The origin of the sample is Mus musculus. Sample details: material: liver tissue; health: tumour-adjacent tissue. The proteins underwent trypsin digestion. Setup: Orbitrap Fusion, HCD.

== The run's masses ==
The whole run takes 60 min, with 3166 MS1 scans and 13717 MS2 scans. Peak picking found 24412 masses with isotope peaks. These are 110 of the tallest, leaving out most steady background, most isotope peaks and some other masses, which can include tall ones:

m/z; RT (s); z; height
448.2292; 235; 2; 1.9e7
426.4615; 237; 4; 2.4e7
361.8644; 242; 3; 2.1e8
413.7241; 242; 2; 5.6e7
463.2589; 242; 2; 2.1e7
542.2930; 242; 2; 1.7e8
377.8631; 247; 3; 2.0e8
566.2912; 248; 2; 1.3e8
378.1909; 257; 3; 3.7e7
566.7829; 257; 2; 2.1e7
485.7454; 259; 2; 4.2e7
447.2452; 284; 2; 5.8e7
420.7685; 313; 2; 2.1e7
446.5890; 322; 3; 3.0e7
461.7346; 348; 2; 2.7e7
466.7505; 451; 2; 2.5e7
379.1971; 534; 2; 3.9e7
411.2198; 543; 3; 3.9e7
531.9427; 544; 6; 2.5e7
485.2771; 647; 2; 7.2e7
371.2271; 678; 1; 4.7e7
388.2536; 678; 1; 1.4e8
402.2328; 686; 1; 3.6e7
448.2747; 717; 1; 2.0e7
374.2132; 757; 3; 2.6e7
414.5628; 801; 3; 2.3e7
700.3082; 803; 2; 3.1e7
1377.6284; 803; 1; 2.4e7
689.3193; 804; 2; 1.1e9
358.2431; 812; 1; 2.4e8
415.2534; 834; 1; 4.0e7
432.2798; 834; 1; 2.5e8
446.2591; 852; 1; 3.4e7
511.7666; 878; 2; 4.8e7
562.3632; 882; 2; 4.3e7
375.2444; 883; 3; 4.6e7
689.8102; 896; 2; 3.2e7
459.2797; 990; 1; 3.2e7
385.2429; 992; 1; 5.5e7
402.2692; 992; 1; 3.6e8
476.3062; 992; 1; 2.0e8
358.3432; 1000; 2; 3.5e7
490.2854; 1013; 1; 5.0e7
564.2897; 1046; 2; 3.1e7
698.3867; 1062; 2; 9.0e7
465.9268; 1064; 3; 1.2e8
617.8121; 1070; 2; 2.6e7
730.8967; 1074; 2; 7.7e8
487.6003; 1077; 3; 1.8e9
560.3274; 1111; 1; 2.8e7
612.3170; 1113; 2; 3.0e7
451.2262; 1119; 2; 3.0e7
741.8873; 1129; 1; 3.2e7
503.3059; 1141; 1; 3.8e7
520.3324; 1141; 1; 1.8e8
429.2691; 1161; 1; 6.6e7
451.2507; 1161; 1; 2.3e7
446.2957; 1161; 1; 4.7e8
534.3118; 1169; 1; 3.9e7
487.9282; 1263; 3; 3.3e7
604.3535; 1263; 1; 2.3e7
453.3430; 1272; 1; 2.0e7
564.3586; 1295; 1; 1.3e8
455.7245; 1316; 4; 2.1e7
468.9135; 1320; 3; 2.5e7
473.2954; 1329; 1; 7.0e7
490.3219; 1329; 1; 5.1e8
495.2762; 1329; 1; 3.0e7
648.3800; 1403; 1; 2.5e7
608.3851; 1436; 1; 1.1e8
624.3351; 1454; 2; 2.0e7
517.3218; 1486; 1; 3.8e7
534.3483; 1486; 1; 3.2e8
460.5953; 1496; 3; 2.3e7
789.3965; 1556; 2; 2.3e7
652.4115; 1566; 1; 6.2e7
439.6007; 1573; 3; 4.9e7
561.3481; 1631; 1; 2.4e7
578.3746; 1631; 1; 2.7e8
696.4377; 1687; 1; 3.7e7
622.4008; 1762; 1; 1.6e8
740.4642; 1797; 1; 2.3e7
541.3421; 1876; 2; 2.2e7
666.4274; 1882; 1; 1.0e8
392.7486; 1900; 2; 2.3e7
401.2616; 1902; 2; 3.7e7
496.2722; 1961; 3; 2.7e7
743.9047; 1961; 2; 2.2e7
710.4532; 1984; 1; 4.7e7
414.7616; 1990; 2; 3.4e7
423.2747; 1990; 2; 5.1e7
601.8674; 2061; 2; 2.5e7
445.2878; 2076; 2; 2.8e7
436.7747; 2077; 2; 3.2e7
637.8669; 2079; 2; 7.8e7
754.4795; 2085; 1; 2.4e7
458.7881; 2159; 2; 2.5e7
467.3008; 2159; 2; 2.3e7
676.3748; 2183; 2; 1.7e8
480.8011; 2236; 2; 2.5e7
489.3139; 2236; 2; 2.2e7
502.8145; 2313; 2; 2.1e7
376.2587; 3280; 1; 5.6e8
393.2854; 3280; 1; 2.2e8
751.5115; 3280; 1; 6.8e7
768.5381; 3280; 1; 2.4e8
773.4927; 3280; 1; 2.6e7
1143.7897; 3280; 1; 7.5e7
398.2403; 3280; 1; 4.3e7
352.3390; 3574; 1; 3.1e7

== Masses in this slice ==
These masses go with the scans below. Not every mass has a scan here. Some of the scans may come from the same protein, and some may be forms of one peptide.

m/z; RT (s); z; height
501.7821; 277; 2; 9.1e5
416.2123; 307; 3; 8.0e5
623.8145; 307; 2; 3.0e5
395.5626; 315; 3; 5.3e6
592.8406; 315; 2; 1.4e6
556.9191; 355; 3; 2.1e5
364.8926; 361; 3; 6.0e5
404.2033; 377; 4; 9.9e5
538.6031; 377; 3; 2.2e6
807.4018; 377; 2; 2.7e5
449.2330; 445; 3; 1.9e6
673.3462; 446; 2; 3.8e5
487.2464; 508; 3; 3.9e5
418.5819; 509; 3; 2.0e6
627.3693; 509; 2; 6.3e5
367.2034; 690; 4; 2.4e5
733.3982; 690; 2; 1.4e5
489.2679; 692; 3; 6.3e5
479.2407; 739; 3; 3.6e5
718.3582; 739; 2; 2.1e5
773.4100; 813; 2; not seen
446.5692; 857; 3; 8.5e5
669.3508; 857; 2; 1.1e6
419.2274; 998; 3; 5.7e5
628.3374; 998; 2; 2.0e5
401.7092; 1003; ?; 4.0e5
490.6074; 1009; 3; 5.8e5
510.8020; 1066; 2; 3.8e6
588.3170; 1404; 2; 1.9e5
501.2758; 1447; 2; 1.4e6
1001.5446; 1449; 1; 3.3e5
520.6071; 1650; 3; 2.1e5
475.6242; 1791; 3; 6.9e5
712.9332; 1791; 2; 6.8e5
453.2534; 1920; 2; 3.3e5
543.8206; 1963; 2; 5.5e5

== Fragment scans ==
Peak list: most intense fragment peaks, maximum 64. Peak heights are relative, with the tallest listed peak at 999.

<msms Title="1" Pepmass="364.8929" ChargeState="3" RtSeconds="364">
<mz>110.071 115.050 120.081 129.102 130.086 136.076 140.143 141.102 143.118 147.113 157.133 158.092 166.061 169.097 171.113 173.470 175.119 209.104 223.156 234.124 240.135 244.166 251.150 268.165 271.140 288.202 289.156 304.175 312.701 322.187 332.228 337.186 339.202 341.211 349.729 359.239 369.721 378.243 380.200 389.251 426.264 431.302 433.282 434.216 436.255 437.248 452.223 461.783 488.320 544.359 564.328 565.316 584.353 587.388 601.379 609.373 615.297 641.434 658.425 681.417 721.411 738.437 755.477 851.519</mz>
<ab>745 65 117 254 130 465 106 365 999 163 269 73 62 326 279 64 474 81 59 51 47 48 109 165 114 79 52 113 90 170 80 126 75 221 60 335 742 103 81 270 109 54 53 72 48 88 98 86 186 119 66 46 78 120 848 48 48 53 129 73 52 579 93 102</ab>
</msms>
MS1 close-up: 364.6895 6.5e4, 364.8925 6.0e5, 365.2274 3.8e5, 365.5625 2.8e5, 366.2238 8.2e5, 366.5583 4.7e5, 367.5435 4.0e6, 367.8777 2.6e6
Ion assignments: y1 +R (175.119), y2 +L (288.202), y3 +A (359.239), y4 +K[GG] (601.379), y5 +H (738.437), y5^2 (369.721), y6 +L (851.519), y6^2 (426.264), y7^2 +A (461.783), y8^3 +V (341.211), b2 +AV (171.113), y1-NH3 (158.092), y4-NH3 (584.353), y5-NH3 (721.411), a2 (143.118), internal-LH-CO (223.156), internal-LH (251.150), internal-ALH (322.187), internal-ALHK[GG] (564.328), imm H (110.071)
Best candidate: AVALHK[GG]ALR (confidence 99%)

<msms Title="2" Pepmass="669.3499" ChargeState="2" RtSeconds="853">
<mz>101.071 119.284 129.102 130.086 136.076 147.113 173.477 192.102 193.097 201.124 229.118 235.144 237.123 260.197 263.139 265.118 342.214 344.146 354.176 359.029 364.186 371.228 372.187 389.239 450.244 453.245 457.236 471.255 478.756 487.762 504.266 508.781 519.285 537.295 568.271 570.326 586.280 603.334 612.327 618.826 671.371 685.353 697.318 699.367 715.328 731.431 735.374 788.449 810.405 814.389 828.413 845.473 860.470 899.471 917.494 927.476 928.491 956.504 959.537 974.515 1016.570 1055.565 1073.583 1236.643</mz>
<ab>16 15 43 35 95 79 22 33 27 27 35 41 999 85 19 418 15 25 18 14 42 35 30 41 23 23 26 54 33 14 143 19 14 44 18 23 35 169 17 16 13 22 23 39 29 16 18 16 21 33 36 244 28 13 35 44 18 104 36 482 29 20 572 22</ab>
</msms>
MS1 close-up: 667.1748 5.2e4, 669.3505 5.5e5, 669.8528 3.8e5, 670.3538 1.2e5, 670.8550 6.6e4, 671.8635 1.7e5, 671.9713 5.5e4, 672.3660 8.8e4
Ion assignments: y1 +K (147.113), y2 +L (260.197), y3 +E (389.239), y4 +D (504.266), y5 +V (603.334), y6 +K[GG] (845.473), y7 +E (974.515), y7^2 (487.762), y8 +V (1073.583), y8^2 (537.295), y9 +Y (1236.643), y9^2 (618.826), b2 +TY (265.118), b3 +V (364.186), y1-H2O (129.102), y1-NH3 (130.086), y3-H2O (371.228), y7-H2O (956.504), y7-H2O^2 (478.756), y8-H2O (1055.565), a2 (237.123), internal-VE-CO (201.124), internal-VE (229.118), internal-YV-CO (235.144), internal-YV (263.139), internal-K[GG]V (342.214), internal-VDE (344.146), internal-EK[GG]-H2O (354.176), internal-EK[GG] (372.187), internal-VEK[GG]-H2O (453.245), internal-VEK[GG] (471.255), internal-VEK[GG]V (570.326), internal-EK[GG]VD (586.280), imm Y (136.076)
Best candidate: TYVEK[GG]VDELK (confidence 99%)

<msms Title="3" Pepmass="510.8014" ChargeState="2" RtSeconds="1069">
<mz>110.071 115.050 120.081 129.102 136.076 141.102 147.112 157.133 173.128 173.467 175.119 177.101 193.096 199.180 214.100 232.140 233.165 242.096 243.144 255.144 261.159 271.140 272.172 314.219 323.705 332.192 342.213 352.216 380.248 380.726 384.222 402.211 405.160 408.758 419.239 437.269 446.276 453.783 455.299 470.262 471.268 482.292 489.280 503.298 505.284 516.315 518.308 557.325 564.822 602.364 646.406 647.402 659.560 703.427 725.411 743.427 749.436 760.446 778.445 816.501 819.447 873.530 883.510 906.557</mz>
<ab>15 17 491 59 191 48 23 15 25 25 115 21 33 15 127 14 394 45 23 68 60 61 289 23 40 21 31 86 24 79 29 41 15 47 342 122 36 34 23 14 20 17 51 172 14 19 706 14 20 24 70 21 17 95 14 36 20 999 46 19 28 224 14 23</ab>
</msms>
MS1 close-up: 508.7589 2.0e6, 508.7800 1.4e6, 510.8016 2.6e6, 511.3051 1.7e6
Ion assignments: y1 +R (175.119), y2 +P (272.172), y3 +F (419.239), y4 +V (518.308), y5 +K[GG] (760.446), y5^2 (380.726), y6 +L (873.530), y6^2 (437.269), b2 +FL (261.159), b3 +K[GG] (503.298), b4 +V (602.364), b5 +F (749.436), y2-NH3 (255.144), y3-NH3 (402.211), a2 (233.165), internal-K[GG]V-CO (314.219), internal-K[GG]V (342.213), internal-LK[GG]V (455.299), internal-K[GG]VF (489.280), imm F (120.081)
Best candidate: FLK[GG]VFPR (confidence 99%)

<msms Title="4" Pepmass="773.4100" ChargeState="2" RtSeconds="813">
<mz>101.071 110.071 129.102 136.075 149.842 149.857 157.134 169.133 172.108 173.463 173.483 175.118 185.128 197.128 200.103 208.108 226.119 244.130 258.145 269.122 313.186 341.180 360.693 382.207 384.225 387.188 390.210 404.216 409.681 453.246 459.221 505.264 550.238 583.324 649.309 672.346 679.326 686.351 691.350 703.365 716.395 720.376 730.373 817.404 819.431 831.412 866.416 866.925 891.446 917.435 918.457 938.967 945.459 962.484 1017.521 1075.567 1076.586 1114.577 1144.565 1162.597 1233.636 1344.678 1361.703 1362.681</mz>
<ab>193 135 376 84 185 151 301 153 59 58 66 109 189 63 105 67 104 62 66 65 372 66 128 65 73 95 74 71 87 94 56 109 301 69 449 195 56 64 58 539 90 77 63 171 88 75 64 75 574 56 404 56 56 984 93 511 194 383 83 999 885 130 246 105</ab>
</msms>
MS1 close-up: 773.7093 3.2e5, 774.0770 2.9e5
Ion assignments: y1 +R (175.118), y3 +TN (390.210), y4 +C[Carbamidomethyl] (550.238), y5 +V (649.309), y6 +K[GG] (891.446), y7 +A (962.484), y8 +L (1075.567), y9 +S (1162.597), y10 +A (1233.636), y11 +Q (1361.703), b2 +AI (185.128), b3 +Q (313.186), b4 +A (384.225), b12^2 (686.351), y7-NH3 (945.459), y11-NH3 (1344.678), y11-H2O^2 (672.346), b5-H2O (453.246), a2 (157.134), internal-QA-CO (172.108), internal-QA (200.103), imm Q (101.071)
Best candidate: AIQASLAK[GG]VC[Carbamidomethyl]TNR (confidence 99%)

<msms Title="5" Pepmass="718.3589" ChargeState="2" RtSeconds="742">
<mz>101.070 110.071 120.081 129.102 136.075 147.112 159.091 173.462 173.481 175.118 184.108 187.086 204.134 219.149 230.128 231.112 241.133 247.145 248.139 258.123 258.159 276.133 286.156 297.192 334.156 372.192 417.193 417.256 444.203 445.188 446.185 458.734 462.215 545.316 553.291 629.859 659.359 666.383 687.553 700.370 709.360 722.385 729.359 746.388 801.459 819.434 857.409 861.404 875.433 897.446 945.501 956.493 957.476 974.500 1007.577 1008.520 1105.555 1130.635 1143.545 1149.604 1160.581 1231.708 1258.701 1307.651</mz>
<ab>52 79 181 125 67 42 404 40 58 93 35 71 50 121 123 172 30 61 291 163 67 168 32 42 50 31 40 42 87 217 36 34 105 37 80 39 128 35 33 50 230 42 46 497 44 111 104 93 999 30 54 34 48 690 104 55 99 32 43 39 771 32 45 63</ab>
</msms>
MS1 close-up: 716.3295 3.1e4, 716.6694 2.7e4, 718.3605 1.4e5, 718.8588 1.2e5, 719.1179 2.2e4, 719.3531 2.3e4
Ion assignments: y1 +R (175.118), y2 +K[GG] (417.256), y3 +Q (545.316), y4 +N (659.359), y5 +S (746.388), y6 +E (875.433), y7 +V (974.500), y8 +W (1160.581), y9 +F (1307.651), b2 +QF (276.133), b3 +W (462.215), y5-NH3 (729.359), y7-H2O (956.493), y7-NH3 (957.476), y8-NH3 (1143.545), b2-H2O (258.123), b3-H2O (444.203), b3-NH3 (445.188), a1 (101.070), a2 (248.139), internal-WV-CO (258.159), internal-WV (286.156), internal-FW (334.156), imm F (120.081), imm W (159.091)
Best candidate: QFWVESNQK[GG]R (confidence 99%)

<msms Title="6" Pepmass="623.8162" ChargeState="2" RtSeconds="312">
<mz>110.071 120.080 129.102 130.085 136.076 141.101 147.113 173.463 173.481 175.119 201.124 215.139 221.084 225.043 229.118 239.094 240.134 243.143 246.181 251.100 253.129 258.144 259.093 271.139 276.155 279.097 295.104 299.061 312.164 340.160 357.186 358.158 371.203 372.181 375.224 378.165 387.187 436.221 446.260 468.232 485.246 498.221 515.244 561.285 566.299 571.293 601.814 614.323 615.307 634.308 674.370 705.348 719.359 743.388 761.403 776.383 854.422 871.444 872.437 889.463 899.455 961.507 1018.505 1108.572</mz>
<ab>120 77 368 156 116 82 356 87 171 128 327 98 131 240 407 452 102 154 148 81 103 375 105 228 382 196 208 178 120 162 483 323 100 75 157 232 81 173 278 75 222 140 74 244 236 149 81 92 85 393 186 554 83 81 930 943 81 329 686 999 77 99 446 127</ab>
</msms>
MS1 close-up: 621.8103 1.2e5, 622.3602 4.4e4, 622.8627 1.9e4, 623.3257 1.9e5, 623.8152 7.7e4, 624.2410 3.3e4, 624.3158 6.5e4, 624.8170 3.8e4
Ion assignments: y1 +R (175.119), y4 +GK[GG]C[Carbamidomethyl] (634.308), y5 +A (705.348), y6 +A (776.383), y7 +I (889.463), y8 +E (1018.505), b2 +VE (229.118), b3 +E (358.158), y7-NH3 (872.437), a2 (201.124), p-NH3^2 (615.307), internal-AGK[GG] (371.203)
Best candidate: VEEIAAGK[GG]C[Carbamidomethyl]R (confidence 99%)

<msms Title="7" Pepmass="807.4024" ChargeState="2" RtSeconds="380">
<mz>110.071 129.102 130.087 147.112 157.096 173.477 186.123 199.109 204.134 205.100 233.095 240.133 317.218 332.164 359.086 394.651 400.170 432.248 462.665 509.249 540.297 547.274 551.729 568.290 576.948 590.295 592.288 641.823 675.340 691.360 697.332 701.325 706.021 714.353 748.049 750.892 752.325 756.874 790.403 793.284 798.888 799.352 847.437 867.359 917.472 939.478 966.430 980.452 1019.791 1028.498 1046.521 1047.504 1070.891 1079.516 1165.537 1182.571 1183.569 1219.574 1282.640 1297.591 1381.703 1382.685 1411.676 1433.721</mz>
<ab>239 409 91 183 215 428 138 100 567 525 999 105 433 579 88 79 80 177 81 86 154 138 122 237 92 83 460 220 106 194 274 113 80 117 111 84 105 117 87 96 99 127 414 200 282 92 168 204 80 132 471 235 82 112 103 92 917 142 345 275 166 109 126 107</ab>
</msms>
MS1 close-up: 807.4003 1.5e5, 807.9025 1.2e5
Ion assignments: y1 +K (147.112), y2 +G (204.134), y3 +L (317.218), y4 +D (432.248), y5 +D (547.274), y6 +Q (675.340), y7 +K[GG] (917.472), y8 +E (1046.521), y9 +H (1183.569), y9^2 (592.288), y10 +V (1282.640), y10^2 (641.823), y11 +V (1381.703), y11^2 (691.360), y12^2 +M (756.874), b2 +TM (233.095), b3 +V (332.164), b5 +VH (568.290), b6 +E (697.332), b7 +K[GG] (939.478), b9 +QD (1182.571), b10 +D (1297.591), y1-H2O (129.102), y1-NH3 (130.087), y2-H2O (186.123), y8-H2O (1028.498), b9-NH3 (1165.537), a2 (205.100), a5 (540.297), p-NH3^2 (798.888), internal-HEK[GG] (509.249), imm H (110.071)
Best candidate: TMVVHEK[GG]QDDLGK (confidence 99%)

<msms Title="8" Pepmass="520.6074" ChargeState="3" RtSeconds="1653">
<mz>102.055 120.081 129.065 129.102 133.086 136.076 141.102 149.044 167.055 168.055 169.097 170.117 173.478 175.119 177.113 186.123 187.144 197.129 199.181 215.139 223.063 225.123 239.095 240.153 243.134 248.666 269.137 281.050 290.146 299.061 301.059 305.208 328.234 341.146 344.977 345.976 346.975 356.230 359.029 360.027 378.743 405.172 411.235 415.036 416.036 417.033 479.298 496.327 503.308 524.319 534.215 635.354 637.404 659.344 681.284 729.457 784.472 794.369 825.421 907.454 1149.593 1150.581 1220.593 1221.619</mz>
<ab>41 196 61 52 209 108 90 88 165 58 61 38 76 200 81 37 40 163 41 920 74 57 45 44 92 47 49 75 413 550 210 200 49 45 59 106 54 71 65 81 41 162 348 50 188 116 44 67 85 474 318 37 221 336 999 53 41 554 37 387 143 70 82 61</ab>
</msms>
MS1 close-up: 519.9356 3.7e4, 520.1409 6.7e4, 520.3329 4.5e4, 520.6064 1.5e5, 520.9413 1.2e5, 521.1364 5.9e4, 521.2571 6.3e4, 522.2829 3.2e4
Ion assignments: y1 +R (175.119), y2 +D (290.146), y3 +D (405.172), y4 +E (534.215), y5 +F (681.284), y5^2 (341.146), y6 +I (794.369), y7 +I (907.454), y8 +K[GG] (1149.593), y10^2 +PA (659.344), b2 +EI (243.134), b2-H2O (225.123), b5-H2O (635.354), a1 (102.055), a2 (215.139), internal-PA-CO (141.102), internal-PA (169.097), internal-K[GG]I-CO (328.234), internal-K[GG]I (356.230), internal-PAK[GG] (411.235), internal-IPAK[GG] (524.319), internal-PAK[GG]II (637.404), internal-PAK[GG]IIF (784.472), imm F (120.081)
Best candidate: EIPAK[GG]IIFEDDR (confidence 99%)

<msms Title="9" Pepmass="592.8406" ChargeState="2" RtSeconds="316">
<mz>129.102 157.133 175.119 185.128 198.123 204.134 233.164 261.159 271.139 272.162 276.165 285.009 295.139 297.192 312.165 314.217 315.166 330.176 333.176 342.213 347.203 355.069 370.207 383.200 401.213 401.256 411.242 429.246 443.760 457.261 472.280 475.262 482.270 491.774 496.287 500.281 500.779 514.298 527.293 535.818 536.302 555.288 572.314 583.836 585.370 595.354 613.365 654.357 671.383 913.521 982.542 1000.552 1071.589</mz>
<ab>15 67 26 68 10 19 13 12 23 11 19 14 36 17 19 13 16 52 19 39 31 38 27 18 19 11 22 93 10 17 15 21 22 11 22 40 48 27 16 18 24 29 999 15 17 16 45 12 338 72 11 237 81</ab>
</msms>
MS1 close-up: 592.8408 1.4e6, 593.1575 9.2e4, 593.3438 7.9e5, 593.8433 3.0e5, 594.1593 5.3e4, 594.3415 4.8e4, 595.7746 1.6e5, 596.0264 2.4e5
Ion assignments: y1 +R (175.119), y2 +T (276.165), y3 +A (347.203), y4 +Q (475.262), y5 +P (572.314), y6 +V (671.383), y7 +K[GG] (913.521), y7^2 (457.261), y8 +S (1000.552), y8^2 (500.779), y9 +A (1071.589), y9^2 (536.302), b2 +IA (185.128), b3 +S (272.162), b4 +K[GG] (514.298), b5 +V (613.365), y3-NH3 (330.176), y5-NH3 (555.288), y6-NH3 (654.357), y8-H2O (982.542), y8-H2O^2 (491.774), y9-H2O^2 (527.293), b4-H2O (496.287), b5-H2O (595.354), a2 (157.133), a5 (585.370), p-H2O^2 (583.836), internal-K[GG]V-CO (314.217), internal-K[GG]V (342.213), internal-ASK[GG] (401.213), internal-SK[GG]V (429.246), internal-ASK[GG]V (500.281)
Best candidate: IASK[GG]VPQATR (confidence 99%)

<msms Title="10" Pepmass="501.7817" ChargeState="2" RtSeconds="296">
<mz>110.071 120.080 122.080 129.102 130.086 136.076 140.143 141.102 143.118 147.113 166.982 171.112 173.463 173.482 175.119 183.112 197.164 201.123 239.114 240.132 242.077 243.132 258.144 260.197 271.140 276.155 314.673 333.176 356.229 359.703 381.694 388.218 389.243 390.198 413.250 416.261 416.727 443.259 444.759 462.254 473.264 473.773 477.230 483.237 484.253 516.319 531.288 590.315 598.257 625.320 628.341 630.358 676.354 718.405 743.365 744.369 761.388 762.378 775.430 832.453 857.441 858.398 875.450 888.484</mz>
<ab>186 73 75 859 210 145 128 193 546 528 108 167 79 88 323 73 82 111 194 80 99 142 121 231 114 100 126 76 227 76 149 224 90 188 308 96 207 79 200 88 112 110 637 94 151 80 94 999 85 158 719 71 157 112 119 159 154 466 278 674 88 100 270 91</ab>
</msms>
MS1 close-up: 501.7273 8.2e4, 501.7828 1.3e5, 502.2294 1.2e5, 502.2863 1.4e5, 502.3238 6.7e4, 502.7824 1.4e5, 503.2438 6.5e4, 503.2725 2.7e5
Ion assignments: y1 +K (147.113), y2 +E (276.155), y3 +G (333.176), y4 +G (390.198), y5 +S (477.230), y6 +L (590.315), y7 +K[GG] (832.453), y7^2 (416.727), b2 +GL (171.112), b3 +K[GG] (413.250), y1-H2O (129.102), y1-NH3 (130.086), y2-H2O (258.144), a2 (143.118), internal-K[GG]LS (443.259)
Best candidate: GLK[GG]LSGGEK (confidence 99%)

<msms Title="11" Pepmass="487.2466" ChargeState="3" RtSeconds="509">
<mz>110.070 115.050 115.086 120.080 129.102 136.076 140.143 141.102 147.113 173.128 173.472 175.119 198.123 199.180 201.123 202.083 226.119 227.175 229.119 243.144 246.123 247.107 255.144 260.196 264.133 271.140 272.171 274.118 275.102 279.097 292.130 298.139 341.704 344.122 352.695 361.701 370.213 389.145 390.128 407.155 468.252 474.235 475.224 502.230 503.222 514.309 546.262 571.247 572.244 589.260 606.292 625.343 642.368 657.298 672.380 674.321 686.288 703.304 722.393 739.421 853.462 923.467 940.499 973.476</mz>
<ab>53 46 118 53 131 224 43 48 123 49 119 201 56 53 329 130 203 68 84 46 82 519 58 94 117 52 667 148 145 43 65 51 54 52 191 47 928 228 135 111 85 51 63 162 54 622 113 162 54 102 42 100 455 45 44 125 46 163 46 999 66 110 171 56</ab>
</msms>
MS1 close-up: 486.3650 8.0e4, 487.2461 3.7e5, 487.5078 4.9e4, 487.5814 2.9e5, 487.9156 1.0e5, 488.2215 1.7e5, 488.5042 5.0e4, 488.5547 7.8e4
Ion assignments: y1 +R (175.119), y2 +P (272.171), y3 +K[GG] (514.309), y4 +Q (642.368), y5 +P (739.421), y5^2 (370.213), y6 +N (853.462), y7 +S (940.499), b2 +QY (292.130), b3 +D (407.155), y2-NH3 (255.144), y4-NH3 (625.343), y5-NH3 (722.393), y5-NH3^2 (361.701), y7-NH3 (923.467), b2-H2O (274.118), b2-NH3 (275.102), b3-H2O (389.145), b3-NH3 (390.128), b4-H2O (502.230), b5-H2O (589.260), b6-H2O (703.304), a2 (264.133), internal-IS-CO (173.128), internal-PQ-CO (198.123), internal-IS (201.123), internal-SN (202.083), internal-PQ (226.119), internal-DI (229.119), internal-YD (279.097), internal-PQK[GG] (468.252), imm Y (136.076)
Best candidate: QYDISNPQK[GG]PR (confidence 99%)

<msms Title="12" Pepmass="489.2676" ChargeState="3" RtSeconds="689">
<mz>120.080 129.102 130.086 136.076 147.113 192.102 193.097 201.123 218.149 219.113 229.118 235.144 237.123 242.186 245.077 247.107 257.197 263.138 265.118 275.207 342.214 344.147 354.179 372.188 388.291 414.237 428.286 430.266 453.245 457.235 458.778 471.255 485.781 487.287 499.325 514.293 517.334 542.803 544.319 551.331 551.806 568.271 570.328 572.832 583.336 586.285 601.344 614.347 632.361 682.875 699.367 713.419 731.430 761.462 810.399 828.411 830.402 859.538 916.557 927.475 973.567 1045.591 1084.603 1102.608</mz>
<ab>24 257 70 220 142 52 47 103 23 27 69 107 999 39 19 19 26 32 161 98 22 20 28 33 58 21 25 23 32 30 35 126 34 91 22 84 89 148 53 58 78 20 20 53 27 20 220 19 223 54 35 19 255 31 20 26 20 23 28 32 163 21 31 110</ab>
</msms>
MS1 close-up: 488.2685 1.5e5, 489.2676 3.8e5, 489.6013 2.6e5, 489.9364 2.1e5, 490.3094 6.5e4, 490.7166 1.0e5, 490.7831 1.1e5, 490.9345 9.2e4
Compared with scan 2, the neutral mass is about 128.10 Da heavier. Shared peaks include that scan's b2 and y1. Moved by the same mass: that scan's y2 to 388.291 (y3 here), y3 to 517.334 (y4 here), y4 to 632.361 (y5 here), y5 to 731.430 (y6 here), y6 to 973.567 (y7 here).
Ion assignments: y1 +K (147.113), y2 +K (275.207), y3 +L (388.291), y4 +E (517.334), y5 +D (632.361), y6 +V (731.430), y7 +K[GG] (973.567), y7^2 (487.287), y8 +E (1102.608), y8^2 (551.806), y9^2 +V (601.344), y10^2 +Y (682.875), b2 +TY (265.118), y1-H2O (129.102), y1-NH3 (130.086), y2-H2O (257.197), y4-H2O (499.325), y5-H2O (614.347), y6-H2O (713.419), y8-H2O (1084.603), y8-H2O^2 (542.803), b2-H2O (247.107), a2 (237.123), internal-VE-CO (201.123), internal-VE (229.118), internal-YV-CO (235.144), internal-LK (242.186), internal-DE (245.077), internal-YV (263.138), internal-K[GG]V (342.214), internal-VDE (344.147), internal-EK[GG]-H2O (354.179), internal-EK[GG] (372.188), internal-VEK[GG]-H2O (453.245), internal-VEK[GG] (471.255), internal-VEK[GG]V (570.328), internal-EK[GG]VD (586.285), imm Y (136.076)
Best candidate: TYVEK[GG]VDELKK (confidence 99%)

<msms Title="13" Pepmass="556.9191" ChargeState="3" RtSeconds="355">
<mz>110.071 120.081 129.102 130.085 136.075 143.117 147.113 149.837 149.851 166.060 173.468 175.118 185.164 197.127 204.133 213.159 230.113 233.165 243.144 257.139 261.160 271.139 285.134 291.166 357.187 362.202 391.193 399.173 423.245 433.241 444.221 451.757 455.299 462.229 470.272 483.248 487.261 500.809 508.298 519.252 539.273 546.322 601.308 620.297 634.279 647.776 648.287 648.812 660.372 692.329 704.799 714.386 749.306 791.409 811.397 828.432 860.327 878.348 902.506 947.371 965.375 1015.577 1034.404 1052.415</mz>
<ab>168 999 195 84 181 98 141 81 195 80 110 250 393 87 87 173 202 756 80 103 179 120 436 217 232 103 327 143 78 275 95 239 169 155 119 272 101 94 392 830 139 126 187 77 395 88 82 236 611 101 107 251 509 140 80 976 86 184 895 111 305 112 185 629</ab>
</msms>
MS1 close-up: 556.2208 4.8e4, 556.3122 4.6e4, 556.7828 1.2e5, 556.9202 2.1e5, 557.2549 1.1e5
Ion assignments: y1 +R (175.118), y3 +SE (391.193), y4 +A (462.229), y5 +G (519.252), y6 +D (634.279), y7 +D (749.306), y8 +E (878.348), y9 +S (965.375), y10 +S (1052.415), y11^2 +K[GG] (647.776), y12^2 +N (704.799), b2 +FL (261.160), b6 (791.409), y4-H2O (444.221), y9-H2O (947.371), y10-H2O (1034.404), b3-H2O (357.187), a2 (233.165), internal-LNK[GG] (470.272), imm F (120.081)
Best candidate: FLNK[GG]SSEDDGASER (confidence 99%)

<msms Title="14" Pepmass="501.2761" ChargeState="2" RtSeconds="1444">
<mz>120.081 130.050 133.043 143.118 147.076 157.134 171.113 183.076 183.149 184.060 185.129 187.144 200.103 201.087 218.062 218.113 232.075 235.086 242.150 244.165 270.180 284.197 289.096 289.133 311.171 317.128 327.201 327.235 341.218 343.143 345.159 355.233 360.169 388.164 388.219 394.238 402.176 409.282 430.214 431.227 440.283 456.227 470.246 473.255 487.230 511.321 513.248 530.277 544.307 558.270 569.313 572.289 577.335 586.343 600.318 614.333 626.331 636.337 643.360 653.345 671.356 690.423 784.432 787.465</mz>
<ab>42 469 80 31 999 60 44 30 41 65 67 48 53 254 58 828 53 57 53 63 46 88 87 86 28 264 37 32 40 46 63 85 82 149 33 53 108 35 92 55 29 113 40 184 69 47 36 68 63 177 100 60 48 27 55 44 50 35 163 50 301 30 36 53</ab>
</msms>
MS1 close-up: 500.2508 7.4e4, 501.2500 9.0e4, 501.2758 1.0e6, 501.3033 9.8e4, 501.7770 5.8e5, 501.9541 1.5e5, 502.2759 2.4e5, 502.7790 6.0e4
Ion assignments: y1 +Q (147.076), y2 +A (218.113), y4 +GI (388.219), b2 +LA (185.129), b3 +C[Carbamidomethyl] (345.159), b4 +G (402.176), b6 +VI (614.333), b7 +G (671.356), b8 +I (784.432), y1-NH3 (130.050), y2-H2O (200.103), y2-NH3 (201.087), b7-H2O (653.345), a2 (157.134), a7 (643.360), internal-IG-CO (143.118), internal-IG (171.113), internal-AC[Carbamidomethyl] (232.075), internal-GIA (242.150), internal-GVI (270.180), internal-IGI (284.197), internal-AC[Carbamidomethyl]G (289.096), internal-C[Carbamidomethyl]GV (317.128), internal-GVIG (327.201), internal-IGIA (355.233), internal-AC[Carbamidomethyl]GV (388.164), internal-C[Carbamidomethyl]GVI (430.214), imm C(cam) (133.043)
Best candidate: LAC[Carbamidomethyl]GVIGIAQ (confidence 90%)

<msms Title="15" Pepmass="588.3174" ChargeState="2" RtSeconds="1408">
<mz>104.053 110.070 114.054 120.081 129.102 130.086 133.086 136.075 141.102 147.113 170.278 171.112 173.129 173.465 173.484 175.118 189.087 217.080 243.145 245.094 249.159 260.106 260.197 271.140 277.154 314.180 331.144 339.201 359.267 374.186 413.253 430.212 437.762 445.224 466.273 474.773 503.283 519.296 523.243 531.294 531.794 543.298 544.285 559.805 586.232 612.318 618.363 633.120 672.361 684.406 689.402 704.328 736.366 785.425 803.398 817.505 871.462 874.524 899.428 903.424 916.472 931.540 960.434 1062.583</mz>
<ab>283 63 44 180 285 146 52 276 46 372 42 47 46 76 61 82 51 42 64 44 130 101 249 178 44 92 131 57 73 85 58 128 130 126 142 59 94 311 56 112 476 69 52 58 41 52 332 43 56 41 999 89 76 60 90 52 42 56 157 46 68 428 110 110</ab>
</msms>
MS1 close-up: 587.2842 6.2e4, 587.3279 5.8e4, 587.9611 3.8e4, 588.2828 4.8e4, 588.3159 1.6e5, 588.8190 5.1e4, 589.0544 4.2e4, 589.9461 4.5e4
Ion assignments: y1 +K (147.113), y2 +L (260.197), y3 +V (359.267), y4 +C[Carbamidomethyl] (519.296), y5 +V (618.363), y6 +A (689.402), y7 +K[GG] (931.540), y7^2 (466.273), y8 +M (1062.583), y8^2 (531.794), b1 +[Acetyl]-A (114.054), b2 +M (245.094), y1-H2O (129.102), y1-NH3 (130.086), internal-AV (171.112), internal-VC[Carbamidomethyl] (260.106), internal-K[GG]A (314.180), internal-AVC[Carbamidomethyl] (331.144), internal-MK[GG] (374.186), internal-K[GG]AV (413.253), internal-AVC[Carbamidomethyl]V (430.212), internal-MK[GG]A (445.224), imm M (104.053)
Best candidate: [Acetyl]-AMK[GG]AVC[Carbamidomethyl]VLK (confidence 99%)

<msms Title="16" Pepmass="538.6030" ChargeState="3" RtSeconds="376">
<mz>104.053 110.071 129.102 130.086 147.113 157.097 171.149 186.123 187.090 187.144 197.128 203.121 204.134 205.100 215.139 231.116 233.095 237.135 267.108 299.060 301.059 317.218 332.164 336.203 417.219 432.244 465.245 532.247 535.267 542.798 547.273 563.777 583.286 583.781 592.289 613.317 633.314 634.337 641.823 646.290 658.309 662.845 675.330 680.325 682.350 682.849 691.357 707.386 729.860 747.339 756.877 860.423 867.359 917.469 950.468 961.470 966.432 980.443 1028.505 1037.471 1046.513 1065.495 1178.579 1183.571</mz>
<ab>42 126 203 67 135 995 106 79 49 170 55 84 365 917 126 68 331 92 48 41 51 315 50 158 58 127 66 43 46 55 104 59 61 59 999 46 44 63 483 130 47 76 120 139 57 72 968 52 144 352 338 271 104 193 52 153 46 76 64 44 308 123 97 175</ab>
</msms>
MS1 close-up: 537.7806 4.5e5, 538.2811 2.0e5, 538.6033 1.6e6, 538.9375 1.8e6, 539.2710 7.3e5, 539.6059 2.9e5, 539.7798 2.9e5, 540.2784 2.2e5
The same neutral mass as scan 7, in a different charge state and at about the same time. Shared peaks include scan 7's y6, y7, y8, y9, y9^2, y10^2, y11^2 and y12^2.
Ion assignments: y1 +K (147.113), y2 +G (204.134), y3 +L (317.218), y4 +D (432.244), y5 +D (547.273), y6 +Q (675.330), y7 +K[GG] (917.469), y8 +E (1046.513), y9 +H (1183.571), y9^2 (592.289), y10^2 +V (641.823), y11^2 +V (691.357), y12^2 +M (756.877), b2 +TM (233.095), b3 +V (332.164), y1-H2O (129.102), y1-NH3 (130.086), y2-H2O (186.123), y6-NH3 (658.309), y8-H2O (1028.505), y9-H2O^2 (583.286), y9-NH3^2 (583.781), y10-NH3^2 (633.314), y11-H2O^2 (682.350), y11-NH3^2 (682.849), a2 (205.100), internal-MV-CO (203.121), internal-MV (231.116), internal-VH (237.135), internal-HE (267.108), internal-VVH (336.203), internal-VVHE (465.245), imm M (104.053), imm H (110.071)
Best candidate: TMVVHEK[GG]QDDLGK (confidence 99%)

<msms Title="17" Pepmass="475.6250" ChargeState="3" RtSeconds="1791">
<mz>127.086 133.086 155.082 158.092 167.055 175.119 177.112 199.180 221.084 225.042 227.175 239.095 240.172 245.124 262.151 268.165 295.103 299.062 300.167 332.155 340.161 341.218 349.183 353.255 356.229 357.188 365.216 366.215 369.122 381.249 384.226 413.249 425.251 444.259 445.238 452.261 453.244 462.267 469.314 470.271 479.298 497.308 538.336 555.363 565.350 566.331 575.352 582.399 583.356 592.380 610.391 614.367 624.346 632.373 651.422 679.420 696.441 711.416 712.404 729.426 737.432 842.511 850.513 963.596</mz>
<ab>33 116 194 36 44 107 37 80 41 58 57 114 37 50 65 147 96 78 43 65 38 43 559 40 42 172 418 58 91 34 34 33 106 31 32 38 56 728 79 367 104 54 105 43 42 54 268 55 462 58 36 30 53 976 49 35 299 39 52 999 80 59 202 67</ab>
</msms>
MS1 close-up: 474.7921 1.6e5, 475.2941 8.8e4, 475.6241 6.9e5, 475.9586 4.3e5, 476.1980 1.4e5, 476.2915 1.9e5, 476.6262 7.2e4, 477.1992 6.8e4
Ion assignments: y1 +R (175.119), y2 +S (262.151), y3 +S (349.183), y4 +I (462.267), y5 +L (575.352), y6 +G (632.373), y7 +P (729.426), y7^2 (365.216), y8 +L (842.511), b2 +NK[GG] (357.188), b3 +L (470.271), b4 +I (583.356), b5 +L (696.441), b7 +PG (850.513), b8 +L (963.596), y1-NH3 (158.092), y2-NH3 (245.124), y3-NH3 (332.155), y4-H2O (444.259), y4-NH3 (445.238), y6-H2O (614.367), y7-H2O (711.416), y7-NH3 (712.404), y8-NH3^2 (413.249), b2-NH3 (340.161), b3-H2O (452.261), b3-NH3 (453.244), b4-H2O (565.350), b4-NH3 (566.331), b5-NH3 (679.420), a4 (555.363), internal-PG-CO (127.086), internal-PG (155.082), internal-LI-CO (199.180), internal-LI (227.175), internal-LPG (268.165), internal-K[GG]L (356.229), internal-ILPG (381.249), internal-K[GG]LI (469.314), internal-K[GG]LIL (582.399)
Best candidate: NK[GG]LILPGLISSR (confidence 99%)

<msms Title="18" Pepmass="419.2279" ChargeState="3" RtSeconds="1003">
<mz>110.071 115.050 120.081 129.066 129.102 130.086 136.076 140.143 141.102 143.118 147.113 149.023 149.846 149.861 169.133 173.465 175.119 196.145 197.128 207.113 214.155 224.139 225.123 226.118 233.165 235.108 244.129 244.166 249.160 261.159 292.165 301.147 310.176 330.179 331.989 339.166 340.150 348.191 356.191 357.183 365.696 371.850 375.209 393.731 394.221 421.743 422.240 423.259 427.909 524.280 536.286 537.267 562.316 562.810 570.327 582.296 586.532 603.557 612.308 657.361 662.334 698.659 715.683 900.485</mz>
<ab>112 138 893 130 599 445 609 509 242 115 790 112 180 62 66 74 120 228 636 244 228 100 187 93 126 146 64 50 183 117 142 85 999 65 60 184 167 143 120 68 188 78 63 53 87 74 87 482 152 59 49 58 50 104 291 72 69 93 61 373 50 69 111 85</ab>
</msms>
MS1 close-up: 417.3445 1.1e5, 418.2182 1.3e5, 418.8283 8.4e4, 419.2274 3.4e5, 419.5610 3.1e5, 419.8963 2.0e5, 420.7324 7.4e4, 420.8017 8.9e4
Ion assignments: y1 +K (147.113), y2 +Y (310.176), y3 +L (423.259), y4 +F (570.327), y5 +S (657.361), y1-H2O (129.102), y1-NH3 (130.086), y2-H2O (292.165), b2-H2O (224.139), b2-NH3 (225.123), b3-H2O (339.166), b3-NH3 (340.150), a2 (214.155), internal-SF-CO (207.113), internal-FL-CO (233.165), internal-SF (235.108), internal-FL (261.159), internal-K[GG]S (330.179), internal-SFL (348.191), imm F (120.081), imm Y (136.076)
Best candidate: QIDK[GG]SFLYK (confidence 99%)

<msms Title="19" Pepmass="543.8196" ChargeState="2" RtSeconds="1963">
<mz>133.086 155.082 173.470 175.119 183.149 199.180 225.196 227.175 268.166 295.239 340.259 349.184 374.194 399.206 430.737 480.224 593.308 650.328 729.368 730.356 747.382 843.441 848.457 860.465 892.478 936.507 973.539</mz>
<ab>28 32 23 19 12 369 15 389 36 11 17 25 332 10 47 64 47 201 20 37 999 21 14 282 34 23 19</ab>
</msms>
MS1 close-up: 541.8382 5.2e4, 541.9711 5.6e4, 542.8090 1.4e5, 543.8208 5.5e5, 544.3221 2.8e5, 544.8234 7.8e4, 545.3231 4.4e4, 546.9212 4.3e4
Ion assignments: y1 +R (175.119), y3 +SS (349.184), y4 +M (480.224), y5 +L (593.308), y6 +G (650.328), y7 +P (747.382), y7^2 (374.194), y8 +L (860.465), y8^2 (430.737), b2 +LI (227.175), b3 +L (340.259), y7-H2O (729.368), y7-NH3 (730.356), y8-NH3 (843.441), a2 (199.180), internal-PG (155.082), internal-LPG (268.166), internal-PGLM (399.206)
Best candidate: LILPGLMSSR (confidence 99%)

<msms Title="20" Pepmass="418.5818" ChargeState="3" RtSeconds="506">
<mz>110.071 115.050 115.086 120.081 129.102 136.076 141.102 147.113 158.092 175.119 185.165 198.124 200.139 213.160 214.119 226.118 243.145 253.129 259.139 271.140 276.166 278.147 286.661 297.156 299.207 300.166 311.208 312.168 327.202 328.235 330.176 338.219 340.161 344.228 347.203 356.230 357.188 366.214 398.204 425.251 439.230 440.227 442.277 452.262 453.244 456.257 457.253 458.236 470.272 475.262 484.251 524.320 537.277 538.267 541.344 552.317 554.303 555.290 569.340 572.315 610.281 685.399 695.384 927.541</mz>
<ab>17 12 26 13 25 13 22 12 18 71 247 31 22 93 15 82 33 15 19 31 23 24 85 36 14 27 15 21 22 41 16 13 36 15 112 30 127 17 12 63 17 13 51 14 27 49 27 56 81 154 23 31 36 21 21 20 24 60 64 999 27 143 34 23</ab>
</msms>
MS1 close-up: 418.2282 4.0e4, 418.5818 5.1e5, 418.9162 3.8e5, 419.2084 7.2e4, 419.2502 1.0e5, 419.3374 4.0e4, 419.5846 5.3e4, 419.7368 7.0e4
Ion assignments: y1 +R (175.119), y2 +T (276.166), y3 +A (347.203), y4 +Q (475.262), y5 +P (572.315), y5^2 (286.661), y6 +I (685.399), y7 +K[GG] (927.541), b2 +IV (213.160), b3 +N (327.202), b4 +K[GG] (569.340), y1-NH3 (158.092), y2-NH3 (259.139), y3-NH3 (330.176), y4-H2O (457.253), y4-NH3 (458.236), y5-H2O (554.303), y5-NH3 (555.290), y5-NH3^2 (278.147), b4-NH3 (552.317), a2 (185.165), a3 (299.207), a4 (541.344), internal-PQ-CO (198.124), internal-VN (214.119), internal-PQ (226.118), internal-PQA (297.156), internal-K[GG]I-CO (328.235), internal-K[GG]I (356.230), internal-NK[GG] (357.188), internal-PQAT (398.204), internal-VNK[GG] (456.257), internal-NK[GG]I (470.272)
Best candidate: IVNK[GG]IPQATR (confidence 99%)

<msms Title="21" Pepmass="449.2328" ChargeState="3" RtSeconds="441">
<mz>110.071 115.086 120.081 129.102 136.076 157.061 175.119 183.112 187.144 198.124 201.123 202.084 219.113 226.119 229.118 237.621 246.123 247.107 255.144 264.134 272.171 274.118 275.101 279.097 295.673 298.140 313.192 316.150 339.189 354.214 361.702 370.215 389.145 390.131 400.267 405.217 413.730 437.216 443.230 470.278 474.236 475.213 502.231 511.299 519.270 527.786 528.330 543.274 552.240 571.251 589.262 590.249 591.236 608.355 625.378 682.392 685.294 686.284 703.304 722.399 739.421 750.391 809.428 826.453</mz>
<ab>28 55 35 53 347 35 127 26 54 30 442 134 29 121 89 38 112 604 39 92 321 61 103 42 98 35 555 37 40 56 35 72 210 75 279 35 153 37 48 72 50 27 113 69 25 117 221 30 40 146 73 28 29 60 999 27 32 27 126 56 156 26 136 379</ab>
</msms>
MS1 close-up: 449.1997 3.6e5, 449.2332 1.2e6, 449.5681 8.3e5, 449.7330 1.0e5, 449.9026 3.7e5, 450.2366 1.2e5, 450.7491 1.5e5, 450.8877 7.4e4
Compared with scan 11, the neutral mass is about 114.04 Da lighter. Shared peaks include that scan's y1 and y2. Shifted by that mass, divided by the ion's charge: scan 11's y3 to 400.267, y4 to 528.330, y5 to 625.378, y5^2 to 313.192, y6 to 739.421.
Ion assignments: y1 +R (175.119), y2 +P (272.171), y3 +K (400.267), y4 +Q (528.330), y5 +P (625.378), y5^2 (313.192), y6 +N (739.421), y6^2 (370.215), y7 +S (826.453), y7^2 (413.730), y9^2 +DI (527.786), y2-NH3 (255.144), y4-NH3 (511.299), y5-NH3 (608.355), y6-NH3 (722.399), y6-NH3^2 (361.702), y7-NH3 (809.428), y7-NH3^2 (405.217), y9-NH3^2 (519.270), b2-H2O (274.118), b2-NH3 (275.101), b3-H2O (389.145), b3-NH3 (390.131), b4-H2O (502.231), b5-H2O (589.262), b5-NH3 (590.249), b6-H2O (703.304), a2 (264.134), p-H2O^3 (443.230), internal-IS-H2O (183.112), internal-PQ-CO (198.124), internal-IS (201.123), internal-SN (202.084), internal-PQ (226.119), internal-DI (229.118), internal-YD (279.097), internal-DIS-H2O (298.140), internal-DIS (316.150), internal-PQK (354.214), imm Y (136.076)
Best candidate: QYDISNPQKPR (confidence 99%)

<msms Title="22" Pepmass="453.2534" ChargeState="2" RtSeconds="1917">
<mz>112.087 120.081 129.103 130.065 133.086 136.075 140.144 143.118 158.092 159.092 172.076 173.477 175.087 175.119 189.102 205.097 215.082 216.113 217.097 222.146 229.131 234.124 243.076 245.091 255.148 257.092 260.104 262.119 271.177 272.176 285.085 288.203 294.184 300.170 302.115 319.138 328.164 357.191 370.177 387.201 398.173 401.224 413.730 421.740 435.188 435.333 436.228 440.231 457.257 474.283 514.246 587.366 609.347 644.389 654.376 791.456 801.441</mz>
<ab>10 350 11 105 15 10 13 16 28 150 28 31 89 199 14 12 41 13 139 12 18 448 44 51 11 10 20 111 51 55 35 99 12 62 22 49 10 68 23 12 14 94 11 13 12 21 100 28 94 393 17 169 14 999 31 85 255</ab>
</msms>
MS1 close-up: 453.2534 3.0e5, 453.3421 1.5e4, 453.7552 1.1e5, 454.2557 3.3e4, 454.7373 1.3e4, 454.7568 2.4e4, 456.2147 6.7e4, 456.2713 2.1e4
Ion assignments: y1 +R (175.119), y2 +L (288.203), y3 +W (474.283), y4 +I (587.366), y4^2 (294.184), y5 +G (644.389), y6 +F (791.456), b2 +NF (262.119), b3 +G (319.138), y1-NH3 (158.092), y2-NH3 (271.177), y3-NH3 (457.257), b2-NH3 (245.091), b3-NH3 (302.115), a2 (234.124), internal-FG (205.097), internal-IW-CO (272.176), internal-IW (300.170), internal-GIW (357.191), imm R-NH3 (112.087), imm F (120.081), imm W (159.092)
Best candidate: NFGIWLR (confidence 99%)

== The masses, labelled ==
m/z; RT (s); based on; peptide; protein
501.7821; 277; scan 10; GLK[GG]LSGGEK; Abcb6 (or a close relative)
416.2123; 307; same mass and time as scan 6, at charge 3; VEEIAAGK[GG]C[Carbamidomethyl]R; Rpl18a
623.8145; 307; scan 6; VEEIAAGK[GG]C[Carbamidomethyl]R; Rpl18a
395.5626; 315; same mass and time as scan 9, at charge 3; IASK[GG]VPQATR; a variant or close relative of Apol9b
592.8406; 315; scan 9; IASK[GG]VPQATR; a variant or close relative of Apol9b
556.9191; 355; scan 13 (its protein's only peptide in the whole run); FLNK[GG]SSEDDGASER; Amfr (rests on one peptide)
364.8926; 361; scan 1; AVALHK[GG]ALR; Apol9b
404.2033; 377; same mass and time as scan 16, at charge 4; TMVVHEK[GG]QDDLGK; Sod1
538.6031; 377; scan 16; TMVVHEK[GG]QDDLGK; Sod1
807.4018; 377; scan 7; TMVVHEK[GG]QDDLGK; Sod1
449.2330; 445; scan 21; QYDISNPQKPR; Selenbp1 (or a close relative)
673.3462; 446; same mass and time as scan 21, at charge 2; QYDISNPQKPR; Selenbp1 (or a close relative)
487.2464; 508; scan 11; QYDISNPQK[GG]PR; Selenbp1 (or a close relative)
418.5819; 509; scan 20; IVNK[GG]IPQATR; Apol9b
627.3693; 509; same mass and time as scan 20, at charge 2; IVNK[GG]IPQATR; Apol9b
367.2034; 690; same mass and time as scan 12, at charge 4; TYVEK[GG]VDELKK; Dbi
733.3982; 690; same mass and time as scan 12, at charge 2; TYVEK[GG]VDELKK; Dbi
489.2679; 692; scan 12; TYVEK[GG]VDELKK; Dbi
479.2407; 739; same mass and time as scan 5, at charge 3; QFWVESNQK[GG]R; Cyp4v2
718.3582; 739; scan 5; QFWVESNQK[GG]R; Cyp4v2
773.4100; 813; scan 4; AIQASLAK[GG]VC[Carbamidomethyl]TNR; Abcb6
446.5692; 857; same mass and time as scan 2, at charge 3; TYVEK[GG]VDELK; Dbi
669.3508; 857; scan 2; TYVEK[GG]VDELK; Dbi
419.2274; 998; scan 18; QIDK[GG]SFLYK; Cyp4v2
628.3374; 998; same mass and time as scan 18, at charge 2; QIDK[GG]SFLYK; Cyp4v2
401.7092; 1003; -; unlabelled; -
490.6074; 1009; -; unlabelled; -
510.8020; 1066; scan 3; FLK[GG]VFPR; Apol9b
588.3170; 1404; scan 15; [Acetyl]-AMK[GG]AVC[Carbamidomethyl]VLK; Sod1
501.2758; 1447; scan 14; LAC[Carbamidomethyl]GVIGIAQ; Sod1
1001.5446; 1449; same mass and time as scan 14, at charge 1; LAC[Carbamidomethyl]GVIGIAQ; Sod1
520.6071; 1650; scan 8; EIPAK[GG]IIFEDDR; Hint1
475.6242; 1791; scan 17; NK[GG]LILPGLISSR; Selenbp1 (or a close relative)
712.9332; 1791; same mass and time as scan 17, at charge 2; NK[GG]LILPGLISSR; Selenbp1 (or a close relative)
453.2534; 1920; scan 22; NFGIWLR; Rpl18a
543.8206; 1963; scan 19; LILPGLMSSR; a variant or close relative of Selenbp1

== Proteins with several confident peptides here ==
- Scans 1, 3, 9 and 20: 4 peptides of Apolipoprotein L 9b (Apol9b, Q8C7I4) or of its close relatives.
- Scans 2 and 12: 2 peptides of Acyl-CoA-binding protein (Dbi, P31786). These scans cover residues 73-83 of its 87 residues.
- Scans 4 and 10: 2 peptides of ATP-binding cassette sub-family B member 6 (Abcb6, Q9DC29). These scans cover residues 724-732 and 764-776 of its 842 residues. 1 of the peptides could also come from a close relative.
- Scans 5 and 18: 2 peptides of Cytochrome P450 4V2 (Cyp4v2, Q9DBW0). These scans cover residues 117-125 and 487-496 of its 525 residues.
- Scans 6 and 22: 2 peptides of Large ribosomal subunit protein eL20 (Rpl18a, P62717). These scans cover residues 77-83 and 129-138 of its 176 residues.
- Scans 7, 14, 15 and 16: 3 peptides of Superoxide dismutase [Cu-Zn] (Sod1, P08228). These scans cover residues 2-10, 117-129 and 145-154 of its 154 residues.
- Scans 11, 17, 19 and 21: 3 peptides of Methanethiol oxidase (Selenbp1, P17563) or of its close relatives.